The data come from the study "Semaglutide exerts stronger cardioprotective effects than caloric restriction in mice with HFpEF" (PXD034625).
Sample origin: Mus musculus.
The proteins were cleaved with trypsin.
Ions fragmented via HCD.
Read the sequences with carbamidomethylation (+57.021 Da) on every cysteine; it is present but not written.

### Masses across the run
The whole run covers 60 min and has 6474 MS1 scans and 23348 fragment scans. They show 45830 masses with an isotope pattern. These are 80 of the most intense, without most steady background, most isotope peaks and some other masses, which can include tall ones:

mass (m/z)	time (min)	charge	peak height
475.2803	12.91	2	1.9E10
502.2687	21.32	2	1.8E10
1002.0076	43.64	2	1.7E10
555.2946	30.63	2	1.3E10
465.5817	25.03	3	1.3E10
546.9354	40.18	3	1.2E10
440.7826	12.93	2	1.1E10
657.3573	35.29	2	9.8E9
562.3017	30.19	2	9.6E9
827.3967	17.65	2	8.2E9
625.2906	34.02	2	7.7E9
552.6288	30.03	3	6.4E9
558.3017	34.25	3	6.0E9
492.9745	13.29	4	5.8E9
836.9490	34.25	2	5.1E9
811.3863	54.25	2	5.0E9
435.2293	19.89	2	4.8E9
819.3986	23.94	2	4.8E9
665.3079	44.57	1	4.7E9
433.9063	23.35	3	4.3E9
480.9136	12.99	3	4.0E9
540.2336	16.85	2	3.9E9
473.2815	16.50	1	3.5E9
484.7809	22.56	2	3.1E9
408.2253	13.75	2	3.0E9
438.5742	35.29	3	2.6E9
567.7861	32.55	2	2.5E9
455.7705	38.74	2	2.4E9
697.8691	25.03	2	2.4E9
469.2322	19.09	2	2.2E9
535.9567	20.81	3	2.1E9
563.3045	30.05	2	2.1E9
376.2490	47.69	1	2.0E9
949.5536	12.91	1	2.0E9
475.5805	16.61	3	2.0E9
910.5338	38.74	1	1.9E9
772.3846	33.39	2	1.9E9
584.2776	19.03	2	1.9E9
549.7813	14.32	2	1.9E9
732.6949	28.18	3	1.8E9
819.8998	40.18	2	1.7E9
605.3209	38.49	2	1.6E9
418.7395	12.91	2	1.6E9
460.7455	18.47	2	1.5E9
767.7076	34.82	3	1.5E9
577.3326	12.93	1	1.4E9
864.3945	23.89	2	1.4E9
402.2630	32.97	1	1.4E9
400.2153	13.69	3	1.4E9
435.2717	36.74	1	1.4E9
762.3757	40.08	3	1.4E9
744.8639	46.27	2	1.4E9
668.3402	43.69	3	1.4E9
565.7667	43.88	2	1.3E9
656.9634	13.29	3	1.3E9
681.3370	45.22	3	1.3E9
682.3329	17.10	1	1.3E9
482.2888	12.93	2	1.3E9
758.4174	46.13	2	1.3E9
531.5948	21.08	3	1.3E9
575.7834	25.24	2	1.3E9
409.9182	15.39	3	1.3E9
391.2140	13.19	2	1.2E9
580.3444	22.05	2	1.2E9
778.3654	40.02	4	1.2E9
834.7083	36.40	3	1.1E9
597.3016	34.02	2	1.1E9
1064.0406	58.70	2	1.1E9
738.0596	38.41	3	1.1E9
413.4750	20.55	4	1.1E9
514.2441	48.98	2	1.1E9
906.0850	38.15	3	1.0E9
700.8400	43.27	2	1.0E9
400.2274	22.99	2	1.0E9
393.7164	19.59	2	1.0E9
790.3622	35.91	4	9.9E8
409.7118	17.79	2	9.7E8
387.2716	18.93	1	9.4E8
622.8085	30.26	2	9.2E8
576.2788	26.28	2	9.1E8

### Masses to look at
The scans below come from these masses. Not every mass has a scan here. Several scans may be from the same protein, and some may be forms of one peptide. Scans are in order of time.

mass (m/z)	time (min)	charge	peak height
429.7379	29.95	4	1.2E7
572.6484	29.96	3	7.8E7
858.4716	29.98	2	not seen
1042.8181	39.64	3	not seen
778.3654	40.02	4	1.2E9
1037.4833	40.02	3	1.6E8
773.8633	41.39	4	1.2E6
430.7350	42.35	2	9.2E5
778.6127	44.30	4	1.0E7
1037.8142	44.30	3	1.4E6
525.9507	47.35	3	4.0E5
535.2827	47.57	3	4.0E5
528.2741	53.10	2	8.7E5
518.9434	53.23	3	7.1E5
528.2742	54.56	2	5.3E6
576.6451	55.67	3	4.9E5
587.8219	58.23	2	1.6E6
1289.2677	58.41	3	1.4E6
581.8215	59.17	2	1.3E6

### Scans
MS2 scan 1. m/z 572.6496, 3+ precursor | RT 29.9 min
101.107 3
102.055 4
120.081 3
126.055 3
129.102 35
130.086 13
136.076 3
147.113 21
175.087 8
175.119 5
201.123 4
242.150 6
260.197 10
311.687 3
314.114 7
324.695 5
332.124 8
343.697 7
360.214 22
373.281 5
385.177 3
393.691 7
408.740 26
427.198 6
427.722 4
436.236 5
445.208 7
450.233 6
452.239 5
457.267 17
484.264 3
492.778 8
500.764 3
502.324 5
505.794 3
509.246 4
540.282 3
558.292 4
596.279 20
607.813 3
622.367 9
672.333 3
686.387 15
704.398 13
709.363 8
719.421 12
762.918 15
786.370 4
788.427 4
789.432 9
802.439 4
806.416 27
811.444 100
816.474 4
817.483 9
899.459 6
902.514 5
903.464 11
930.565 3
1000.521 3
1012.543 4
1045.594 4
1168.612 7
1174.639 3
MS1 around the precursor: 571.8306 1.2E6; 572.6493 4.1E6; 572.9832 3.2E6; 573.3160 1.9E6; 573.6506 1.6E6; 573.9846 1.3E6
Suggested sequence: KNNGKEDLIW[+15.9949]EILK
Probability correct: 90%
Ions assigned: a(1)+ (101.11), imm. E (102.06), y(1)-H2O+ (129.10), y(1)-NH3+ (130.09), y(1)+ (147.11), y(2)+ (260.20), y(5)-H2O++ (343.70), y(3)+ (373.28), b(7)-NH3++ (385.18), b(7)++ (393.69), IW[+15.9949]E-H2O internal (427.20), IW[+15.9949]E internal (445.21), b(8)++ (450.23), y(4)+ (502.32), LIW[+15.9949]E internal (558.29), b(10)++ (607.81), b(11)++ (672.33), y(5)-H2O+ (686.39), y(5)+ (704.40), b(7)+ (786.37), y(6)+ (817.48), b(8)+ (899.46), y(7)+ (930.57), b(9)+ (1012.54), y(8)+ (1045.59), y(9)+ (1174.64)

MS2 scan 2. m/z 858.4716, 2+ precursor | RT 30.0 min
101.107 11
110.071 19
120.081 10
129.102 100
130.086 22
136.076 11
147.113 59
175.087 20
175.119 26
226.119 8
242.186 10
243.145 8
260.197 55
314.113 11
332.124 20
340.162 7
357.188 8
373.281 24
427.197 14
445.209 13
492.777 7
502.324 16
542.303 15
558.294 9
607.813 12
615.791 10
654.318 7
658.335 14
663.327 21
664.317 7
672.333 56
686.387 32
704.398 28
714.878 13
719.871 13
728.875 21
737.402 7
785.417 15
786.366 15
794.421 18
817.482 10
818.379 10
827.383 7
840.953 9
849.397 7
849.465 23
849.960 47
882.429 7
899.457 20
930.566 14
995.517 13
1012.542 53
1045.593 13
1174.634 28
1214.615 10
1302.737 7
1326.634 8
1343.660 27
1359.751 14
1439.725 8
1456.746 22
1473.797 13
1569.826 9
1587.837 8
Same neutral mass as scan 1, at another charge and at about the same time. The peaks in common include scan 1's y(2)+, y(3)+, y(4)+, y(5)+, y(6)+, y(7)+, y(8)+ and y(9)+.
Suggested sequence: KNNGKEDLIW[+15.9949]EILK
Probability correct: 90%
Ions assigned: a(1)+ (101.11), y(1)-H2O+ (129.10), y(1)-NH3+ (130.09), y(1)+ (147.11), b(2)-NH3+ (226.12), y(2)-H2O+ (242.19), b(2)+ (243.15), y(2)+ (260.20), W[+15.9949]E-H2O internal (314.11), W[+15.9949]E internal (332.12), b(3)-NH3+ (340.16), b(3)+ (357.19), y(3)+ (373.28), IW[+15.9949]E-H2O internal (427.20), IW[+15.9949]E internal (445.21), y(4)+ (502.32), b(5)+ (542.30), LIW[+15.9949]E internal (558.29), b(10)++ (607.81), b(6)-NH3+ (654.32), b(11)-H2O++ (663.33), b(11)++ (672.33), y(5)-H2O+ (686.39), y(5)+ (704.40), b(12)-H2O++ (719.87), b(12)++ (728.88), y(12)++ (737.40), b(13)++ (785.42), y(13)++ (794.42), y(6)+ (817.48), p-H2O++ (849.47), p-NH3++ (849.96), b(8)-NH3+ (882.43), b(8)+ (899.46), y(7)+ (930.57), b(9)-NH3+ (995.52), b(9)+ (1012.54), y(8)+ (1045.59), y(9)+ (1174.63), b(10)+ (1214.62), y(10)+ (1302.74), b(11)-NH3+ (1326.63), b(11)+ (1343.66), y(11)+ (1359.75), b(12)-NH3+ (1439.73), b(12)+ (1456.75), y(12)+ (1473.80), b(13)+ (1569.83), y(13)+ (1587.84)

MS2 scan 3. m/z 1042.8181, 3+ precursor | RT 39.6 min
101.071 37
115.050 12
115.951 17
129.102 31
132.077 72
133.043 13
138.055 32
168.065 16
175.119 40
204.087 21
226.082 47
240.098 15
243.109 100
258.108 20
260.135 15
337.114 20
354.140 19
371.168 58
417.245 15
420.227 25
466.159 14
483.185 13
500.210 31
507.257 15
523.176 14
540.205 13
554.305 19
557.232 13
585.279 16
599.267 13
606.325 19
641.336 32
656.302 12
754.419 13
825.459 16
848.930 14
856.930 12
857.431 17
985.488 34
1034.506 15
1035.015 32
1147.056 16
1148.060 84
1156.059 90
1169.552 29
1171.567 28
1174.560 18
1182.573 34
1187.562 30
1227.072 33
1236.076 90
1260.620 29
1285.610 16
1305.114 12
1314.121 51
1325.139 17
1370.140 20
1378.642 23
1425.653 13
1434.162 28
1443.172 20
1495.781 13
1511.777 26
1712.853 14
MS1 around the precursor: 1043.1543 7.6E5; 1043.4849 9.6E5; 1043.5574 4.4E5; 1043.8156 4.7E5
Suggested sequence: NQQEGVCPEGSIDNSPVKW[+15.9949]CALSHLER
Probability correct: 45%
Alternative assignments: NQQEGVCP[+15.9949]EGSIDNSPVKWCALSHLER, probability 15%; NQQEGVCPEGSIDNSP[+15.9949]VKWCALSHLER, probability 10%
Ions assigned for the leading candidate: imm. Q (101.07), imm. C(cam) (133.04), y(1)+ (175.12), b(2)-NH3+ (226.08), QE-H2O internal (240.10), b(2)+ (243.11), QE internal (258.11), b(3)-NH3+ (354.14), b(3)+ (371.17), y(3)+ (417.25), b(4)-NH3+ (483.19), b(4)+ (500.21), b(5)-NH3+ (540.21), y(4)+ (554.31), b(5)+ (557.23), y(9)-H2O++ (585.28), PEGSID internal (599.27), y(5)+ (641.34), b(6)+ (656.30), y(6)+ (754.42), y(7)+ (825.46), y(14)++ (856.93), y(14)++ M+1 (857.43), y(8)+ (985.49), y(18)-NH3++ (1034.51), y(18)-NH3++ M+1 (1035.02), y(20)-H2O++ (1147.06), y(20)++ (1156.06), y(9)-H2O+ (1169.55), y(9)+ (1187.56), y(21)-H2O++ (1227.07), y(21)++ (1236.08), y(22)++ (1285.61), y(23)-H2O++ (1305.11), y(23)++ (1314.12), y(24)-NH3++ (1370.14), y(24)++ (1378.64), y(25)-NH3++ (1434.16), y(12)+ (1511.78), y(14)+ (1712.85)

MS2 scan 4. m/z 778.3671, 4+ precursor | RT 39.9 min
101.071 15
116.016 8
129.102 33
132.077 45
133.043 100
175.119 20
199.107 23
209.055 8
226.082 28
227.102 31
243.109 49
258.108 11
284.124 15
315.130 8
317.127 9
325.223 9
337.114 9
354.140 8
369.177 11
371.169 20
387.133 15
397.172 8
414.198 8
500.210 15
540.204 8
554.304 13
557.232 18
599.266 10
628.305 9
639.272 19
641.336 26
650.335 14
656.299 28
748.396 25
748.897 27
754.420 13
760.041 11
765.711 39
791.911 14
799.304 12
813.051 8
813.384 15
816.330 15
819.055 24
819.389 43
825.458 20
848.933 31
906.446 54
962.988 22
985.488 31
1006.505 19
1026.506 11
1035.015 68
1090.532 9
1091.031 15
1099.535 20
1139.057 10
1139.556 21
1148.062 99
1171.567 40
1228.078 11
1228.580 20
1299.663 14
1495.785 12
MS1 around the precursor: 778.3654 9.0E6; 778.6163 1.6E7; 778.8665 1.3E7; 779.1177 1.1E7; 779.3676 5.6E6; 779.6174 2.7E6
Suggested sequence: NQQEGVCPEGSIDNSPVKWCALSHLER
Probability correct: 99%
Ions assigned: imm. Q (101.07), imm. C(cam) (133.04), y(1)+ (175.12), PE-CO internal (199.11), b(2)-NH3+ (226.08), PE internal (227.10), b(2)+ (243.11), QE internal (258.11), PEG internal (284.12), QEG internal (315.13), GVC internal (317.13), PVK internal (325.22), b(3)-NH3+ (354.14), b(3)+ (371.17), CPE internal (387.13), QEGV internal (414.20), b(4)+ (500.21), b(5)-NH3+ (540.20), y(4)+ (554.30), b(5)+ (557.23), PEGSID internal (599.27), a(6)+ (628.31), b(6)-NH3+ (639.27), y(5)+ (641.34), y(10)++ (650.34), b(6)+ (656.30), y(12)++ (748.40), y(12)++ M+1 (748.90), y(6)+ (754.42), y(20)+++ (765.71), y(13)++ (791.91), b(7)-NH3+ (799.30), b(7)+ (816.33), y(21)+++ (819.06), y(21)+++ M+1 (819.39), y(7)+ (825.46), y(14)++ (848.93), y(15)++ (906.45), y(16)++ (962.99), y(8)+ (985.49), y(17)++ (1006.51), y(18)-NH3++ (1026.51), y(18)++ (1035.02), y(19)-H2O++ (1090.53), y(19)-NH3++ (1091.03), y(19)++ (1099.54), y(20)-H2O++ (1139.06), y(20)-NH3++ (1139.56), y(20)++ (1148.06), y(9)+ (1171.57), y(21)++ (1228.08), y(21)++ M+1 (1228.58), y(10)+ (1299.66), y(12)+ (1495.79)

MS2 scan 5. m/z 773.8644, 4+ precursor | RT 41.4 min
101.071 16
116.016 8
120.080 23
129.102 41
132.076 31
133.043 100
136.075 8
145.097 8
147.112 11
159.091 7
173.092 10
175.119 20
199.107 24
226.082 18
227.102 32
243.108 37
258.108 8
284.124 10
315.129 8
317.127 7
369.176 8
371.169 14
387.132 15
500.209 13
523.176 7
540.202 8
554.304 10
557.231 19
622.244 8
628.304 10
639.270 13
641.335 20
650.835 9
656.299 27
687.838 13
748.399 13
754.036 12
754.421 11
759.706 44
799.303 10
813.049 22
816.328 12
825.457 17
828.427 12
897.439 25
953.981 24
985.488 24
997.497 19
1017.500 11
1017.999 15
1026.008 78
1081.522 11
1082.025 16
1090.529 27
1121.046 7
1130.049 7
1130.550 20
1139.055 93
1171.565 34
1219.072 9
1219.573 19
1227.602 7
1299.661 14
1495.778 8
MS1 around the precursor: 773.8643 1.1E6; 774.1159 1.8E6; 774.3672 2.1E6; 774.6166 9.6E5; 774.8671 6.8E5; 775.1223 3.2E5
Against scan 4, the neutral mass is about 18.01 Da lighter. The peaks in common include scan 4's y(5)+, y(6)+, y(7)+, y(8)+, y(9)+, y(10)+, y(12)+ and y(12)++. Shifted by that mass, divided by the ion's charge: scan 4's y(15)++ to 897.44, y(16)++ to 953.98, y(17)++ to 997.50, y(18)++ to 1026.01, y(19)++ to 1090.53.
Suggested sequence: NQQEGVCPEGSID[-18.0106]NSPVKWCALSHLER
Probability correct: 60%
Alternative assignments: NQQEGVCPEGSIDNS[-18.0106]PVKWCALSHLER, probability 30%
Ions assigned for the leading candidate: imm. Q (101.07), imm. C(cam) (133.04), imm. W (159.09), y(1)+ (175.12), PE-CO internal (199.11), b(2)-NH3+ (226.08), PE internal (227.10), b(2)+ (243.11), QE internal (258.11), PEG internal (284.12), QEG internal (315.13), GVC internal (317.13), b(3)+ (371.17), CPE internal (387.13), b(4)+ (500.21), b(5)-NH3+ (540.20), y(4)+ (554.30), b(5)+ (557.23), a(6)+ (628.30), b(6)-NH3+ (639.27), y(5)+ (641.34), b(6)+ (656.30), y(12)++ (748.40), y(6)+ (754.42), y(20)+++ (759.71), b(7)-NH3+ (799.30), y(21)+++ (813.05), b(7)+ (816.33), y(7)+ (825.46), y(15)++ (897.44), y(16)++ (953.98), y(8)+ (985.49), y(17)++ (997.50), y(18)-NH3++ (1017.50), y(18)-NH3++ M+1 (1018.00), y(18)++ (1026.01), y(19)-H2O++ (1081.52), y(19)-NH3++ (1082.03), y(19)++ (1090.53), y(20)-H2O++ (1130.05), y(20)-NH3++ (1130.55), y(20)++ (1139.06), y(9)+ (1171.57), y(21)++ (1219.07), y(21)++ M+1 (1219.57), y(10)+ (1299.66), y(12)+ (1495.78)

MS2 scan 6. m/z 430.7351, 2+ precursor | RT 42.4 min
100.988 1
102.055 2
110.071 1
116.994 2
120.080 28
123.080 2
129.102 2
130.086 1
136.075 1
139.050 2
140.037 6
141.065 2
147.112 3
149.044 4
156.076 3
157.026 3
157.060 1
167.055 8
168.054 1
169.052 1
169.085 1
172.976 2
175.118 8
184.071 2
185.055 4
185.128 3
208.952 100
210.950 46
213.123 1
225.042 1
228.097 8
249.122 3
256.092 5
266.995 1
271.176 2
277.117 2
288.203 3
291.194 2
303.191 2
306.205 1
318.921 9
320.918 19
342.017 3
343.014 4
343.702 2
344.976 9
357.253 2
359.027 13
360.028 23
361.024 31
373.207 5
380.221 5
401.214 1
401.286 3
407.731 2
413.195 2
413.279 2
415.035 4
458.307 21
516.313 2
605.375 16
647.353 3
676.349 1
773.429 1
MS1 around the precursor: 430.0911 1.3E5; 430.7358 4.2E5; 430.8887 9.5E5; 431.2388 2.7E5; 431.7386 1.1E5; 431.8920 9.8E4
Suggested sequence: D[-18.0106]SAFGLLR
Probability correct: 60%
Alternative assignments: DS[-18.0106]AFGLLR, probability 30%
Ions assigned for the leading candidate: imm. F (120.08), a(2)+ (157.06), y(1)+ (175.12), b(2)+ (185.06), a(3)+ (228.10), b(3)+ (256.09), y(2)-NH3+ (271.18), y(2)+ (288.20), y(5)++ (303.19), y(3)+ (401.29), y(4)+ (458.31), y(5)+ (605.38)

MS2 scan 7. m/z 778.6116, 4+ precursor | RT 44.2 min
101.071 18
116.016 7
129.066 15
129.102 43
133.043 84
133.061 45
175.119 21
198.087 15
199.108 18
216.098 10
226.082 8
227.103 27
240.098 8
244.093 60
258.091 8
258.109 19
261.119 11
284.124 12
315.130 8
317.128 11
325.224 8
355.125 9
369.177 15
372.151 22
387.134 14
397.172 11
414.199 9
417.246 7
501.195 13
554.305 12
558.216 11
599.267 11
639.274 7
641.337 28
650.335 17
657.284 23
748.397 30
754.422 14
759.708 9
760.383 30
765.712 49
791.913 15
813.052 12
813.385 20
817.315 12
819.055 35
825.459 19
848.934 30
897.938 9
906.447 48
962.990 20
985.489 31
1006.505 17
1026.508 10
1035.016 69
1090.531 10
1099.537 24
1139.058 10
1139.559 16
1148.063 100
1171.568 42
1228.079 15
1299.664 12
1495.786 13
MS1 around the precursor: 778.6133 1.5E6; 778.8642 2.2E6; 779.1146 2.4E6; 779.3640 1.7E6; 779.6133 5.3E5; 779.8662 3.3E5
Compared with scan 4, this peptide measures about 0.98 Da heavier. Recurring here: that scan's y(16)++, y(17)++, y(18)++, y(19)++, y(20)++, y(20)+++, y(21)++ and y(21)+++. Shifted by that mass: scan 4's b(2)+ to 244.09, b(3)+ to 372.15, b(4)+ to 501.20, b(5)+ to 558.22, b(6)+ to 657.28.
Suggested sequence: N[+0.9840]QQEGVCPEGSIDNSPVKWCALSHLER
Probability correct: 80%
Alternative assignments: NQ[+0.9840]QEGVCPEGSIDNSPVKWCALSHLER, probability 20%
Ions assigned for the leading candidate: imm. Q (101.07), imm. C(cam) (133.04), y(1)+ (175.12), PE-CO internal (199.11), a(2)+ (216.10), b(2)-H2O+ (226.08), PE internal (227.10), QE-H2O internal (240.10), b(2)+ (244.09), CP internal (258.09), QE internal (258.11), PEG internal (284.12), QEG internal (315.13), GVC internal (317.13), PVK internal (325.22), b(3)-NH3+ (355.13), b(3)+ (372.15), CPE internal (387.13), QEGV internal (414.20), y(3)+ (417.25), b(4)+ (501.20), y(4)+ (554.31), b(5)+ (558.22), PEGSID internal (599.27), b(6)-H2O+ (639.27), y(5)+ (641.34), y(10)++ (650.34), b(6)+ (657.28), y(12)++ (748.40), y(6)+ (754.42), y(20)+++ (765.71), y(13)++ (791.91), b(7)+ (817.32), y(21)+++ (819.06), y(7)+ (825.46), y(14)++ (848.93), y(15)-NH3++ (897.94), y(15)++ (906.45), y(16)++ (962.99), y(8)+ (985.49), y(17)++ (1006.51), y(18)-NH3++ (1026.51), y(18)++ (1035.02), y(19)-H2O++ (1090.53), y(19)++ (1099.54), y(20)-H2O++ (1139.06), y(20)-NH3++ (1139.56), y(20)++ (1148.06), y(9)+ (1171.57), y(21)++ (1228.08), y(10)+ (1299.66), y(12)+ (1495.79)

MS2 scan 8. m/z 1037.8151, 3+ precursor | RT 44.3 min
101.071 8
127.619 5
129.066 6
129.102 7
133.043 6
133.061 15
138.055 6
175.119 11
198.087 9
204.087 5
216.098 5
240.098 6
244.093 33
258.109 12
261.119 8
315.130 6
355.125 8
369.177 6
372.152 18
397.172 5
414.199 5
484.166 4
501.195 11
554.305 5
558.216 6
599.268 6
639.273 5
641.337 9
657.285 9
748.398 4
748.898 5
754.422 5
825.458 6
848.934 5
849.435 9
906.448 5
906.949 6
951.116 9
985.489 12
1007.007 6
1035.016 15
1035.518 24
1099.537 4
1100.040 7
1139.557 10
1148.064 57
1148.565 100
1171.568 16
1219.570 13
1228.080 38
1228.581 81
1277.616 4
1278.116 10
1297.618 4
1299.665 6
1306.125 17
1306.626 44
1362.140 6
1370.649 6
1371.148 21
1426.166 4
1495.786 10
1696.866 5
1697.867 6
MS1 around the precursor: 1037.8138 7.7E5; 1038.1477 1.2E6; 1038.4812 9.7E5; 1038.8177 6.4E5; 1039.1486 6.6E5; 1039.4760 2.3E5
Against scan 4, the neutral mass is about 0.98 Da heavier. The peaks in common include scan 4's y(12)+, y(12)++, y(14)++, y(15)++, y(18)++, y(19)++, y(20)++ and y(21)++. Moved by the same mass: scan 4's b(2)+ to 244.09, b(3)+ to 372.15, b(4)+ to 501.20, b(5)+ to 558.22, b(6)+ to 657.29.
Suggested sequence: N[+0.9840]QQEGVCPEGSIDNSPVKWCALSHLER
Probability correct: 70%
Alternative assignments: NQ[+0.9840]QEGVCPEGSIDNSPVKWCALSHLER, probability 30%
Ions assigned for the leading candidate: imm. Q (101.07), imm. C(cam) (133.04), y(1)+ (175.12), a(2)+ (216.10), QE-H2O internal (240.10), b(2)+ (244.09), QE internal (258.11), QEG internal (315.13), b(3)-NH3+ (355.13), b(3)+ (372.15), QEGV internal (414.20), b(4)-NH3+ (484.17), b(4)+ (501.20), y(4)+ (554.31), b(5)+ (558.22), PEGSID internal (599.27), b(6)-H2O+ (639.27), y(5)+ (641.34), b(6)+ (657.29), y(12)++ (748.40), y(12)++ M+1 (748.90), y(6)+ (754.42), y(7)+ (825.46), y(14)++ (848.93), y(14)++ M+1 (849.44), y(15)++ (906.45), y(15)++ M+1 (906.95), y(8)+ (985.49), y(18)++ (1035.02), y(18)++ M+1 (1035.52), y(19)++ (1099.54), y(19)++ M+1 (1100.04), y(20)-NH3++ (1139.56), y(20)++ (1148.06), y(20)++ M+1 (1148.57), y(9)+ (1171.57), y(21)-NH3++ (1219.57), y(21)++ (1228.08), y(21)++ M+1 (1228.58), y(22)++ (1277.62), y(22)++ M+1 (1278.12), y(23)-NH3++ (1297.62), y(10)+ (1299.67), y(23)++ (1306.13), y(23)++ M+1 (1306.63), y(24)-NH3++ (1362.14), y(24)++ (1370.65), y(25)-NH3++ (1426.17), y(12)+ (1495.79), y(14)+ (1696.87), y(14)+ M+1 (1697.87)

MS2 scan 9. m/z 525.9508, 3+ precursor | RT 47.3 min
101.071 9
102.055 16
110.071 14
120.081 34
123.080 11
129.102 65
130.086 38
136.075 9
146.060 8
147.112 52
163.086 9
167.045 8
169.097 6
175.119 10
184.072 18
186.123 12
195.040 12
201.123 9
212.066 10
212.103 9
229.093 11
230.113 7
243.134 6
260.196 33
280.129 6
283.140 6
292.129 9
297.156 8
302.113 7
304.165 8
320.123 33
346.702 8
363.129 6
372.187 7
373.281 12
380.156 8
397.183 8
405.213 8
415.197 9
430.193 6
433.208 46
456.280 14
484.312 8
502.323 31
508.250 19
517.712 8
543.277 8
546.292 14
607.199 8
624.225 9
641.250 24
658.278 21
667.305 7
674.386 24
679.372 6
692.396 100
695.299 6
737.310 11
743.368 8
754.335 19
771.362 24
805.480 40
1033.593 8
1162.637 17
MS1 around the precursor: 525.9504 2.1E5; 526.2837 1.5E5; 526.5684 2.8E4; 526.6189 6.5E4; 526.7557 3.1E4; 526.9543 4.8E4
Against scan 1, this peptide measures about 140.10 Da lighter. Recurring here: that scan's y(1)+, y(2)+, y(3)+ and y(4)+.
Suggested sequence: NNGKEDLIW[+3.9949]EILK
Probability correct: 90%
Ions assigned: imm. E (102.06), y(1)-H2O+ (129.10), y(1)-NH3+ (130.09), y(1)+ (147.11), GK internal (186.12), b(2)-NH3+ (212.07), b(2)+ (229.09), EI internal (243.13), y(2)+ (260.20), W[+3.9949]E-CO internal (292.13), W[+3.9949]E-H2O internal (302.11), IW[+3.9949] internal (304.17), W[+3.9949]E internal (320.12), y(5)++ (346.70), y(3)+ (373.28), b(4)-NH3+ (397.18), IW[+3.9949]E-H2O internal (415.20), GKED internal (430.19), IW[+3.9949]E internal (433.21), y(4)-H2O+ (484.31), y(4)+ (502.32), LIW[+3.9949]E internal (546.29), b(6)-NH3+ (641.25), b(6)+ (658.28), y(11)++ (674.39), y(5)+ (692.40), a(7)+ (743.37), b(7)-NH3+ (754.34), b(7)+ (771.36), y(6)+ (805.48), y(8)+ (1033.59), y(9)+ (1162.64)

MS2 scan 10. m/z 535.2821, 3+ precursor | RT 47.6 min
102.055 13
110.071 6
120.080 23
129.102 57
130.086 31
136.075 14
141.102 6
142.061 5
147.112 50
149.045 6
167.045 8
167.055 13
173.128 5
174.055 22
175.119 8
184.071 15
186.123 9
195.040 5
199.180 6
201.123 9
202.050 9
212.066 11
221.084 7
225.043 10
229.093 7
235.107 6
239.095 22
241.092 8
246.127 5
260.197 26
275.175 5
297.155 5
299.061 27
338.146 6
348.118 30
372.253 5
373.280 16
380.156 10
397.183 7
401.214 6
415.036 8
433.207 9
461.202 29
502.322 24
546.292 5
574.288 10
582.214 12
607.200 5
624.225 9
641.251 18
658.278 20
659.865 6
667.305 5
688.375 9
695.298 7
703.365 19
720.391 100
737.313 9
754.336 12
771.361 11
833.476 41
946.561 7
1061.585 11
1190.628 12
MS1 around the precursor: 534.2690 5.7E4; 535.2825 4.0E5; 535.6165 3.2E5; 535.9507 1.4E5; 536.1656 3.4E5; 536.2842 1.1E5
Compared with scan 9, the neutral mass is about 27.99 Da heavier. The peaks in common include scan 9's b(2)+, b(6)+, b(7)+, y(1)+, y(2)+, y(3)+ and y(4)+. Shifted by that mass, divided by the ion's charge: that scan's y(5)+ to 720.39, y(6)+ to 833.48, y(8)+ to 1061.59, y(9)+ to 1190.63, y(11)++ to 688.38.
Suggested sequence: NNGKEDLIW[+31.9898]EILK
Probability correct: 90%
Ions assigned: imm. E (102.06), y(1)-H2O+ (129.10), y(1)-NH3+ (130.09), y(1)+ (147.11), GK internal (186.12), b(2)-NH3+ (212.07), b(2)+ (229.09), y(2)+ (260.20), W[+31.9898]E internal (348.12), y(3)+ (373.28), b(4)-NH3+ (397.18), IW[+31.9898]E internal (461.20), y(4)+ (502.32), LIW[+31.9898]E internal (574.29), b(6)-NH3+ (641.25), b(6)+ (658.28), y(10)++ (659.87), y(11)++ (688.38), y(5)-NH3+ (703.37), y(5)+ (720.39), b(7)-NH3+ (754.34), b(7)+ (771.36), y(6)+ (833.48), y(7)+ (946.56), y(8)+ (1061.59), y(9)+ (1190.63)

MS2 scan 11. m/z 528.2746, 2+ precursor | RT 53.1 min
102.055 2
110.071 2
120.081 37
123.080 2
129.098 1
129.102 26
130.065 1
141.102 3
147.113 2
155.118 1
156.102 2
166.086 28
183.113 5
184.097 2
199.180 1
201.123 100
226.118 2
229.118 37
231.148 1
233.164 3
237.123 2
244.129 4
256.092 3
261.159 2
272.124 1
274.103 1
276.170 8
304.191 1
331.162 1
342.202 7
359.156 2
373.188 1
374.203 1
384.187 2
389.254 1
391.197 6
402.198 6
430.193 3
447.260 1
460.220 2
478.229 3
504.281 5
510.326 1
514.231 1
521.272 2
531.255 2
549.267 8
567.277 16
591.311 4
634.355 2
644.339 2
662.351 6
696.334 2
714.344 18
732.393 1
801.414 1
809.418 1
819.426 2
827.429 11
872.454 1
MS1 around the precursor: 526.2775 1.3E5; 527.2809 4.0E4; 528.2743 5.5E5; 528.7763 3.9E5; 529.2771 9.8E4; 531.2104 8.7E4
Suggested sequence: DLLFKDSAF
Probability correct: 99%
Ions assigned: imm. F (120.08), y(1)+ (166.09), a(2)+ (201.12), b(2)+ (229.12), LF-CO internal (233.16), y(2)+ (237.12), KD internal (244.13), DSA-H2O internal (256.09), LF internal (261.16), DSA internal (274.10), FK internal (276.17), KDS internal (331.16), b(3)+ (342.20), LFK internal (389.25), FKD internal (391.20), KDSA internal (402.20), FKDS internal (478.23), LFKD internal (504.28), y(5)-H2O+ (549.27), y(5)+ (567.28), y(6)-H2O+ (696.33), y(6)+ (714.34), b(6)+ (732.39), b(7)-H2O+ (801.41), y(7)-H2O+ (809.42), b(7)+ (819.43), y(7)+ (827.43), b(8)-H2O+ (872.45)

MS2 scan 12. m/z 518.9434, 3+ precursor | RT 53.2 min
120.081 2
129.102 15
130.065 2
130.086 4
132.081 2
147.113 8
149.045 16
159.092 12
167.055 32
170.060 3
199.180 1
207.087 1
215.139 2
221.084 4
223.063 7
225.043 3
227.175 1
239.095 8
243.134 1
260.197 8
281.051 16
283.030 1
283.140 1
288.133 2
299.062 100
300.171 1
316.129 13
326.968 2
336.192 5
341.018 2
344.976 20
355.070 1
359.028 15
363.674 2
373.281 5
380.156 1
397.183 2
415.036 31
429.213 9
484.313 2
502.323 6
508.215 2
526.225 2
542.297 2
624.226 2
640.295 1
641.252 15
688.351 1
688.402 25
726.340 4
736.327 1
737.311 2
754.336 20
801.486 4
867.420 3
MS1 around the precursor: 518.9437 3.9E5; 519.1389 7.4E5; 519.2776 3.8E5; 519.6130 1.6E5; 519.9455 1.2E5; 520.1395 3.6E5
Suggested sequence: N[-17.0265]NGKEDLIWEILK
Probability correct: 35%
Alternative assignments: NN[-17.0265]GKEDLIWEILK, probability 35%
Ions assigned for the leading candidate: y(1)-H2O+ (129.10), y(1)-NH3+ (130.09), y(1)+ (147.11), imm. W (159.09), y(2)+ (260.20), y(5)-NH3++ (336.19), y(3)+ (373.28), b(4)-NH3+ (380.16), b(4)+ (397.18), IWE internal (429.21), y(4)-H2O+ (484.31), y(4)+ (502.32), b(5)-H2O+ (508.22), b(5)+ (526.23), LIWE internal (542.30), b(6)-NH3+ (624.23), b(6)+ (641.25), y(5)+ (688.40), a(7)+ (726.34), b(7)-H2O+ (736.33), b(7)-NH3+ (737.31), b(7)+ (754.34), y(6)+ (801.49), b(8)+ (867.42)

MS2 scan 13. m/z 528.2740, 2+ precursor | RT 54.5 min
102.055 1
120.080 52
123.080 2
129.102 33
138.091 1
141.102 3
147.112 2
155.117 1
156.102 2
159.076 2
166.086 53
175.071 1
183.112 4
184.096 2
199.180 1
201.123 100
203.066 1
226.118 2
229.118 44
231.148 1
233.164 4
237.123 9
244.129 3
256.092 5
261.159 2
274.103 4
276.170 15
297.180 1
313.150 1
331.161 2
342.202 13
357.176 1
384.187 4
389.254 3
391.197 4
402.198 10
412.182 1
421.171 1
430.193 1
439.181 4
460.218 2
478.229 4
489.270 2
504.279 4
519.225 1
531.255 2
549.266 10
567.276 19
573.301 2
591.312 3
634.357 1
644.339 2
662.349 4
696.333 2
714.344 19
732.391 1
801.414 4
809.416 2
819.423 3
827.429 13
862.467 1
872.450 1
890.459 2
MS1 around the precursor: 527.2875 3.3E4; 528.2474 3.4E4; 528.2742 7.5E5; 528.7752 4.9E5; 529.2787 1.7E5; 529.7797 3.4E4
Same precursor as scan 11. Recurring here: that scan's b(3)+, b(6)+, b(7)+, y(1)+, y(2)+, y(5)+, y(6)+ and y(7)+.
Suggested sequence: DLLFKDSAF
Probability correct: 99%
Ions assigned: imm. F (120.08), SA internal (159.08), y(1)+ (166.09), DS-CO internal (175.07), a(2)+ (201.12), DS internal (203.07), b(2)+ (229.12), LF-CO internal (233.16), y(2)+ (237.12), KD internal (244.13), DSA-H2O internal (256.09), LF internal (261.16), DSA internal (274.10), FK internal (276.17), KDS-H2O internal (313.15), KDS internal (331.16), b(3)+ (342.20), LFK internal (389.25), FKD internal (391.20), KDSA internal (402.20), y(4)-H2O+ (421.17), y(4)+ (439.18), FKDS internal (478.23), b(4)+ (489.27), LFKD internal (504.28), y(5)-H2O+ (549.27), y(5)+ (567.28), y(6)-H2O+ (696.33), y(6)+ (714.34), b(6)+ (732.39), b(7)-H2O+ (801.41), y(7)-H2O+ (809.42), b(7)+ (819.42), y(7)+ (827.43), a(8)+ (862.47), b(8)-H2O+ (872.45), b(8)+ (890.46)

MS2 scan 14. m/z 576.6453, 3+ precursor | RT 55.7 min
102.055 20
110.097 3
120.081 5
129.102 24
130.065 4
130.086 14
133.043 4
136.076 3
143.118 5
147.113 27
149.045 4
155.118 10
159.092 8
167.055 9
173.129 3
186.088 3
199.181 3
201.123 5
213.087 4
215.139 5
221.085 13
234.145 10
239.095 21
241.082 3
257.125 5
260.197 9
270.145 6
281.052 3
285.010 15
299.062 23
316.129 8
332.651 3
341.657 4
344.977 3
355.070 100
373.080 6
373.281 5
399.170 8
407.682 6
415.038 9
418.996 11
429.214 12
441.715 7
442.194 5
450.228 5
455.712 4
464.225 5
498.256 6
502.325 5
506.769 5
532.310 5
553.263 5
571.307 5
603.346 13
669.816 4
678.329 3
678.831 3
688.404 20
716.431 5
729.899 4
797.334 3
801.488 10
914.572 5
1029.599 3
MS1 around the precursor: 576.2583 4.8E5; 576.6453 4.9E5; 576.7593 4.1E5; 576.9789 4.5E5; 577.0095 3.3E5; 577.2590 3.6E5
Suggested sequence: K[+27.9949]NNGKEDLIWEILK
Probability correct: 40%
Alternative assignments: [+27.9949]-KNNGKEDLIWEILK, probability 30%; KNNGK[+27.9949]EDLIWEILK, probability 5%
Ions assigned for the leading candidate: imm. E (102.06), a(1)+ (129.10), y(1)-NH3+ (130.09), b(2)++ (136.08), y(1)+ (147.11), imm. W (159.09), y(2)+ (260.20), y(3)+ (373.28), IWE internal (429.21), y(4)+ (502.33), y(9)-NH3++ (571.31), b(11)-NH3++ (669.82), b(11)++ (678.33), b(11)++ M+1 (678.83), y(5)+ (688.40), y(6)+ (801.49), y(7)+ (914.57), y(8)+ (1029.60)

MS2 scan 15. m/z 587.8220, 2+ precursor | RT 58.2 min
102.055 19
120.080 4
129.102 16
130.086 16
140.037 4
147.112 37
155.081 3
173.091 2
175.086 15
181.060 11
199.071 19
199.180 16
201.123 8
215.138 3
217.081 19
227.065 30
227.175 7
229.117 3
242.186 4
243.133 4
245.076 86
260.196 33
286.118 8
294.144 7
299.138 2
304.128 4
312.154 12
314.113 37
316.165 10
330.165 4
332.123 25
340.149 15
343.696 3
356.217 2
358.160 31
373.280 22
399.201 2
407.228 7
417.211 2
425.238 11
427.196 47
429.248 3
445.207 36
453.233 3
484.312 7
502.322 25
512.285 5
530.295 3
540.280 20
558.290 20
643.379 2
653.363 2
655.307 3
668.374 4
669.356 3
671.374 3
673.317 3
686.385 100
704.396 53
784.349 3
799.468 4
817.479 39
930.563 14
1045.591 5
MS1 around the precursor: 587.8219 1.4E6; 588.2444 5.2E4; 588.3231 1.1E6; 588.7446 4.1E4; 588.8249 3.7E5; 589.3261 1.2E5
Compared with scan 1, this peptide measures about 541.30 Da lighter. Shared peaks include that scan's y(1)+, y(2)+, y(3)+, y(4)+, y(5)+, y(6)+, y(7)+ and y(8)+. Shifted by that mass: that scan's b(7)+ to 245.08 (b(2)+ here), b(8)+ to 358.16 (b(3)+ here).
Suggested sequence: EDLIW[+15.9949]EILK
Probability correct: 90%
Ions assigned: a(1)+ (102.06), y(1)-H2O+ (129.10), y(1)-NH3+ (130.09), y(1)+ (147.11), LI-CO internal (199.18), DL-CO internal (201.12), EI-CO internal (215.14), a(2)+ (217.08), b(2)-H2O+ (227.07), LI internal (227.18), DL internal (229.12), y(2)-H2O+ (242.19), EI internal (243.13), b(2)+ (245.08), y(2)+ (260.20), W[+15.9949]E-CO internal (304.13), W[+15.9949]E-H2O internal (314.11), IW[+15.9949] internal (316.17), a(3)+ (330.17), W[+15.9949]E internal (332.12), b(3)-H2O+ (340.15), y(5)-H2O++ (343.70), EIL internal (356.22), b(3)+ (358.16), y(3)+ (373.28), IW[+15.9949]E-H2O internal (427.20), LIW[+15.9949] internal (429.25), IW[+15.9949]E internal (445.21), b(4)-H2O+ (453.23), y(4)-H2O+ (484.31), y(4)+ (502.32), LIW[+15.9949]E internal (558.29), b(5)-H2O+ (655.31), b(5)+ (673.32), y(5)-H2O+ (686.39), y(5)+ (704.40), b(6)-H2O+ (784.35), y(6)-H2O+ (799.47), y(6)+ (817.48), y(7)+ (930.56), y(8)+ (1045.59)

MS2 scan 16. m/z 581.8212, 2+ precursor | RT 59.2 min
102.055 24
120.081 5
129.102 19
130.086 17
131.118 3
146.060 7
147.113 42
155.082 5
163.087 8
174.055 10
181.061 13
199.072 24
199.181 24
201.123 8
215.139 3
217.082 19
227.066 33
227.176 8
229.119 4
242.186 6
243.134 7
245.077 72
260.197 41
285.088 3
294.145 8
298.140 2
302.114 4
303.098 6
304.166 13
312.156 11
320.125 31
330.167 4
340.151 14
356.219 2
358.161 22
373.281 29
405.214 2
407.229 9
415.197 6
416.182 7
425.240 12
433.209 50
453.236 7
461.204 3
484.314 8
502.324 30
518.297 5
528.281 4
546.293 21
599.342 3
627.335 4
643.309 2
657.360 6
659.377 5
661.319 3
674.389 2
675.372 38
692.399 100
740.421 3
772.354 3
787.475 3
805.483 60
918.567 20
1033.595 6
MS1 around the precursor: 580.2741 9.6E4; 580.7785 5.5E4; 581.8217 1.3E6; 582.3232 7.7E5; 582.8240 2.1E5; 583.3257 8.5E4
Against scan 9, the neutral mass is about 413.20 Da lighter. The peaks in common include scan 9's y(1)+, y(2)+, y(3)+, y(4)+, y(5)+, y(6)+ and y(8)+. Shifted by that mass: that scan's b(6)+ to 245.08 (b(2)+ here), b(7)+ to 358.16 (b(3)+ here).
Suggested sequence: EDLIW[+3.9949]EILK
Probability correct: 90%
Ions assigned: a(1)+ (102.06), y(1)-H2O+ (129.10), y(1)-NH3+ (130.09), y(1)+ (147.11), LI-CO internal (199.18), DL-CO internal (201.12), EI-CO internal (215.14), a(2)+ (217.08), b(2)-H2O+ (227.07), LI internal (227.18), DL internal (229.12), y(2)-H2O+ (242.19), EI internal (243.13), b(2)+ (245.08), y(2)+ (260.20), W[+3.9949]E-H2O internal (302.11), IW[+3.9949] internal (304.17), W[+3.9949]E internal (320.13), a(3)+ (330.17), b(3)-H2O+ (340.15), EIL internal (356.22), b(3)+ (358.16), y(3)+ (373.28), IW[+3.9949]E-H2O internal (415.20), IW[+3.9949]E internal (433.21), b(4)-H2O+ (453.24), y(4)-H2O+ (484.31), y(4)+ (502.32), LIW[+3.9949]E internal (546.29), b(5)-H2O+ (643.31), b(5)+ (661.32), y(5)-H2O+ (674.39), y(5)-NH3+ (675.37), y(5)+ (692.40), b(6)-H2O+ (772.35), y(6)-H2O+ (787.48), y(6)+ (805.48), y(7)+ (918.57), y(8)+ (1033.60)

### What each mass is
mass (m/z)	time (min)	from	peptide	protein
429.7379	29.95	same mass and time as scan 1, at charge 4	KNNGKEDLIW[+15.9949]EILK	Tf
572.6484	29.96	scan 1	KNNGKEDLIW[+15.9949]EILK	Tf
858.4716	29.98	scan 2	KNNGKEDLIW[+15.9949]EILK	Tf
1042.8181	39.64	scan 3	NQQEGVCPEGSIDNSPVKW[+15.9949]CALSHLER (only a guess)	Tf, if the peptide is right
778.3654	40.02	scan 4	NQQEGVCPEGSIDNSPVKWCALSHLER	Tf
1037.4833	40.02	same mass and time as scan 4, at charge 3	NQQEGVCPEGSIDNSPVKWCALSHLER	Tf
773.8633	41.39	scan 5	NQQEGVCPEGSID[-18.0106]NSPVKWCALSHLER (site uncertain)	Tf
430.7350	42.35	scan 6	D[-18.0106]SAFGLLR (site uncertain)	Tf
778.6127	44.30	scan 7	N[+0.9840]QQEGVCPEGSIDNSPVKWCALSHLER (site uncertain)	Tf
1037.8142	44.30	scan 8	N[+0.9840]QQEGVCPEGSIDNSPVKWCALSHLER (site uncertain)	Tf
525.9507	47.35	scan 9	NNGKEDLIW[+3.9949]EILK	Tf
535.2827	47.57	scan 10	NNGKEDLIW[+31.9898]EILK	Tf
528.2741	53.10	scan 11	DLLFKDSAF	Tf
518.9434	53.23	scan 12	N[-17.0265]NGKEDLIWEILK (only a guess)	Tf, if the peptide is right
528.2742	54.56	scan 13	DLLFKDSAF	Tf
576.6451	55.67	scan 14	K[+27.9949]NNGKEDLIWEILK (only a guess)	Tf, if the peptide is right
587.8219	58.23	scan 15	EDLIW[+15.9949]EILK	Tf
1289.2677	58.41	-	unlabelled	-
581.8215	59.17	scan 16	EDLIW[+3.9949]EILK	Tf

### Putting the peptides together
- Scans 1, 2, 4, 5, 6, 7, 8, 9, 10, 11, 13, 15 and 16: 6 peptides of Serotransferrin (Tf, Q921I1). These scans cover residues 274-287, 311-323 and 344-370 of its 697 residues. Scans 3, 12 and 14 may belong here too.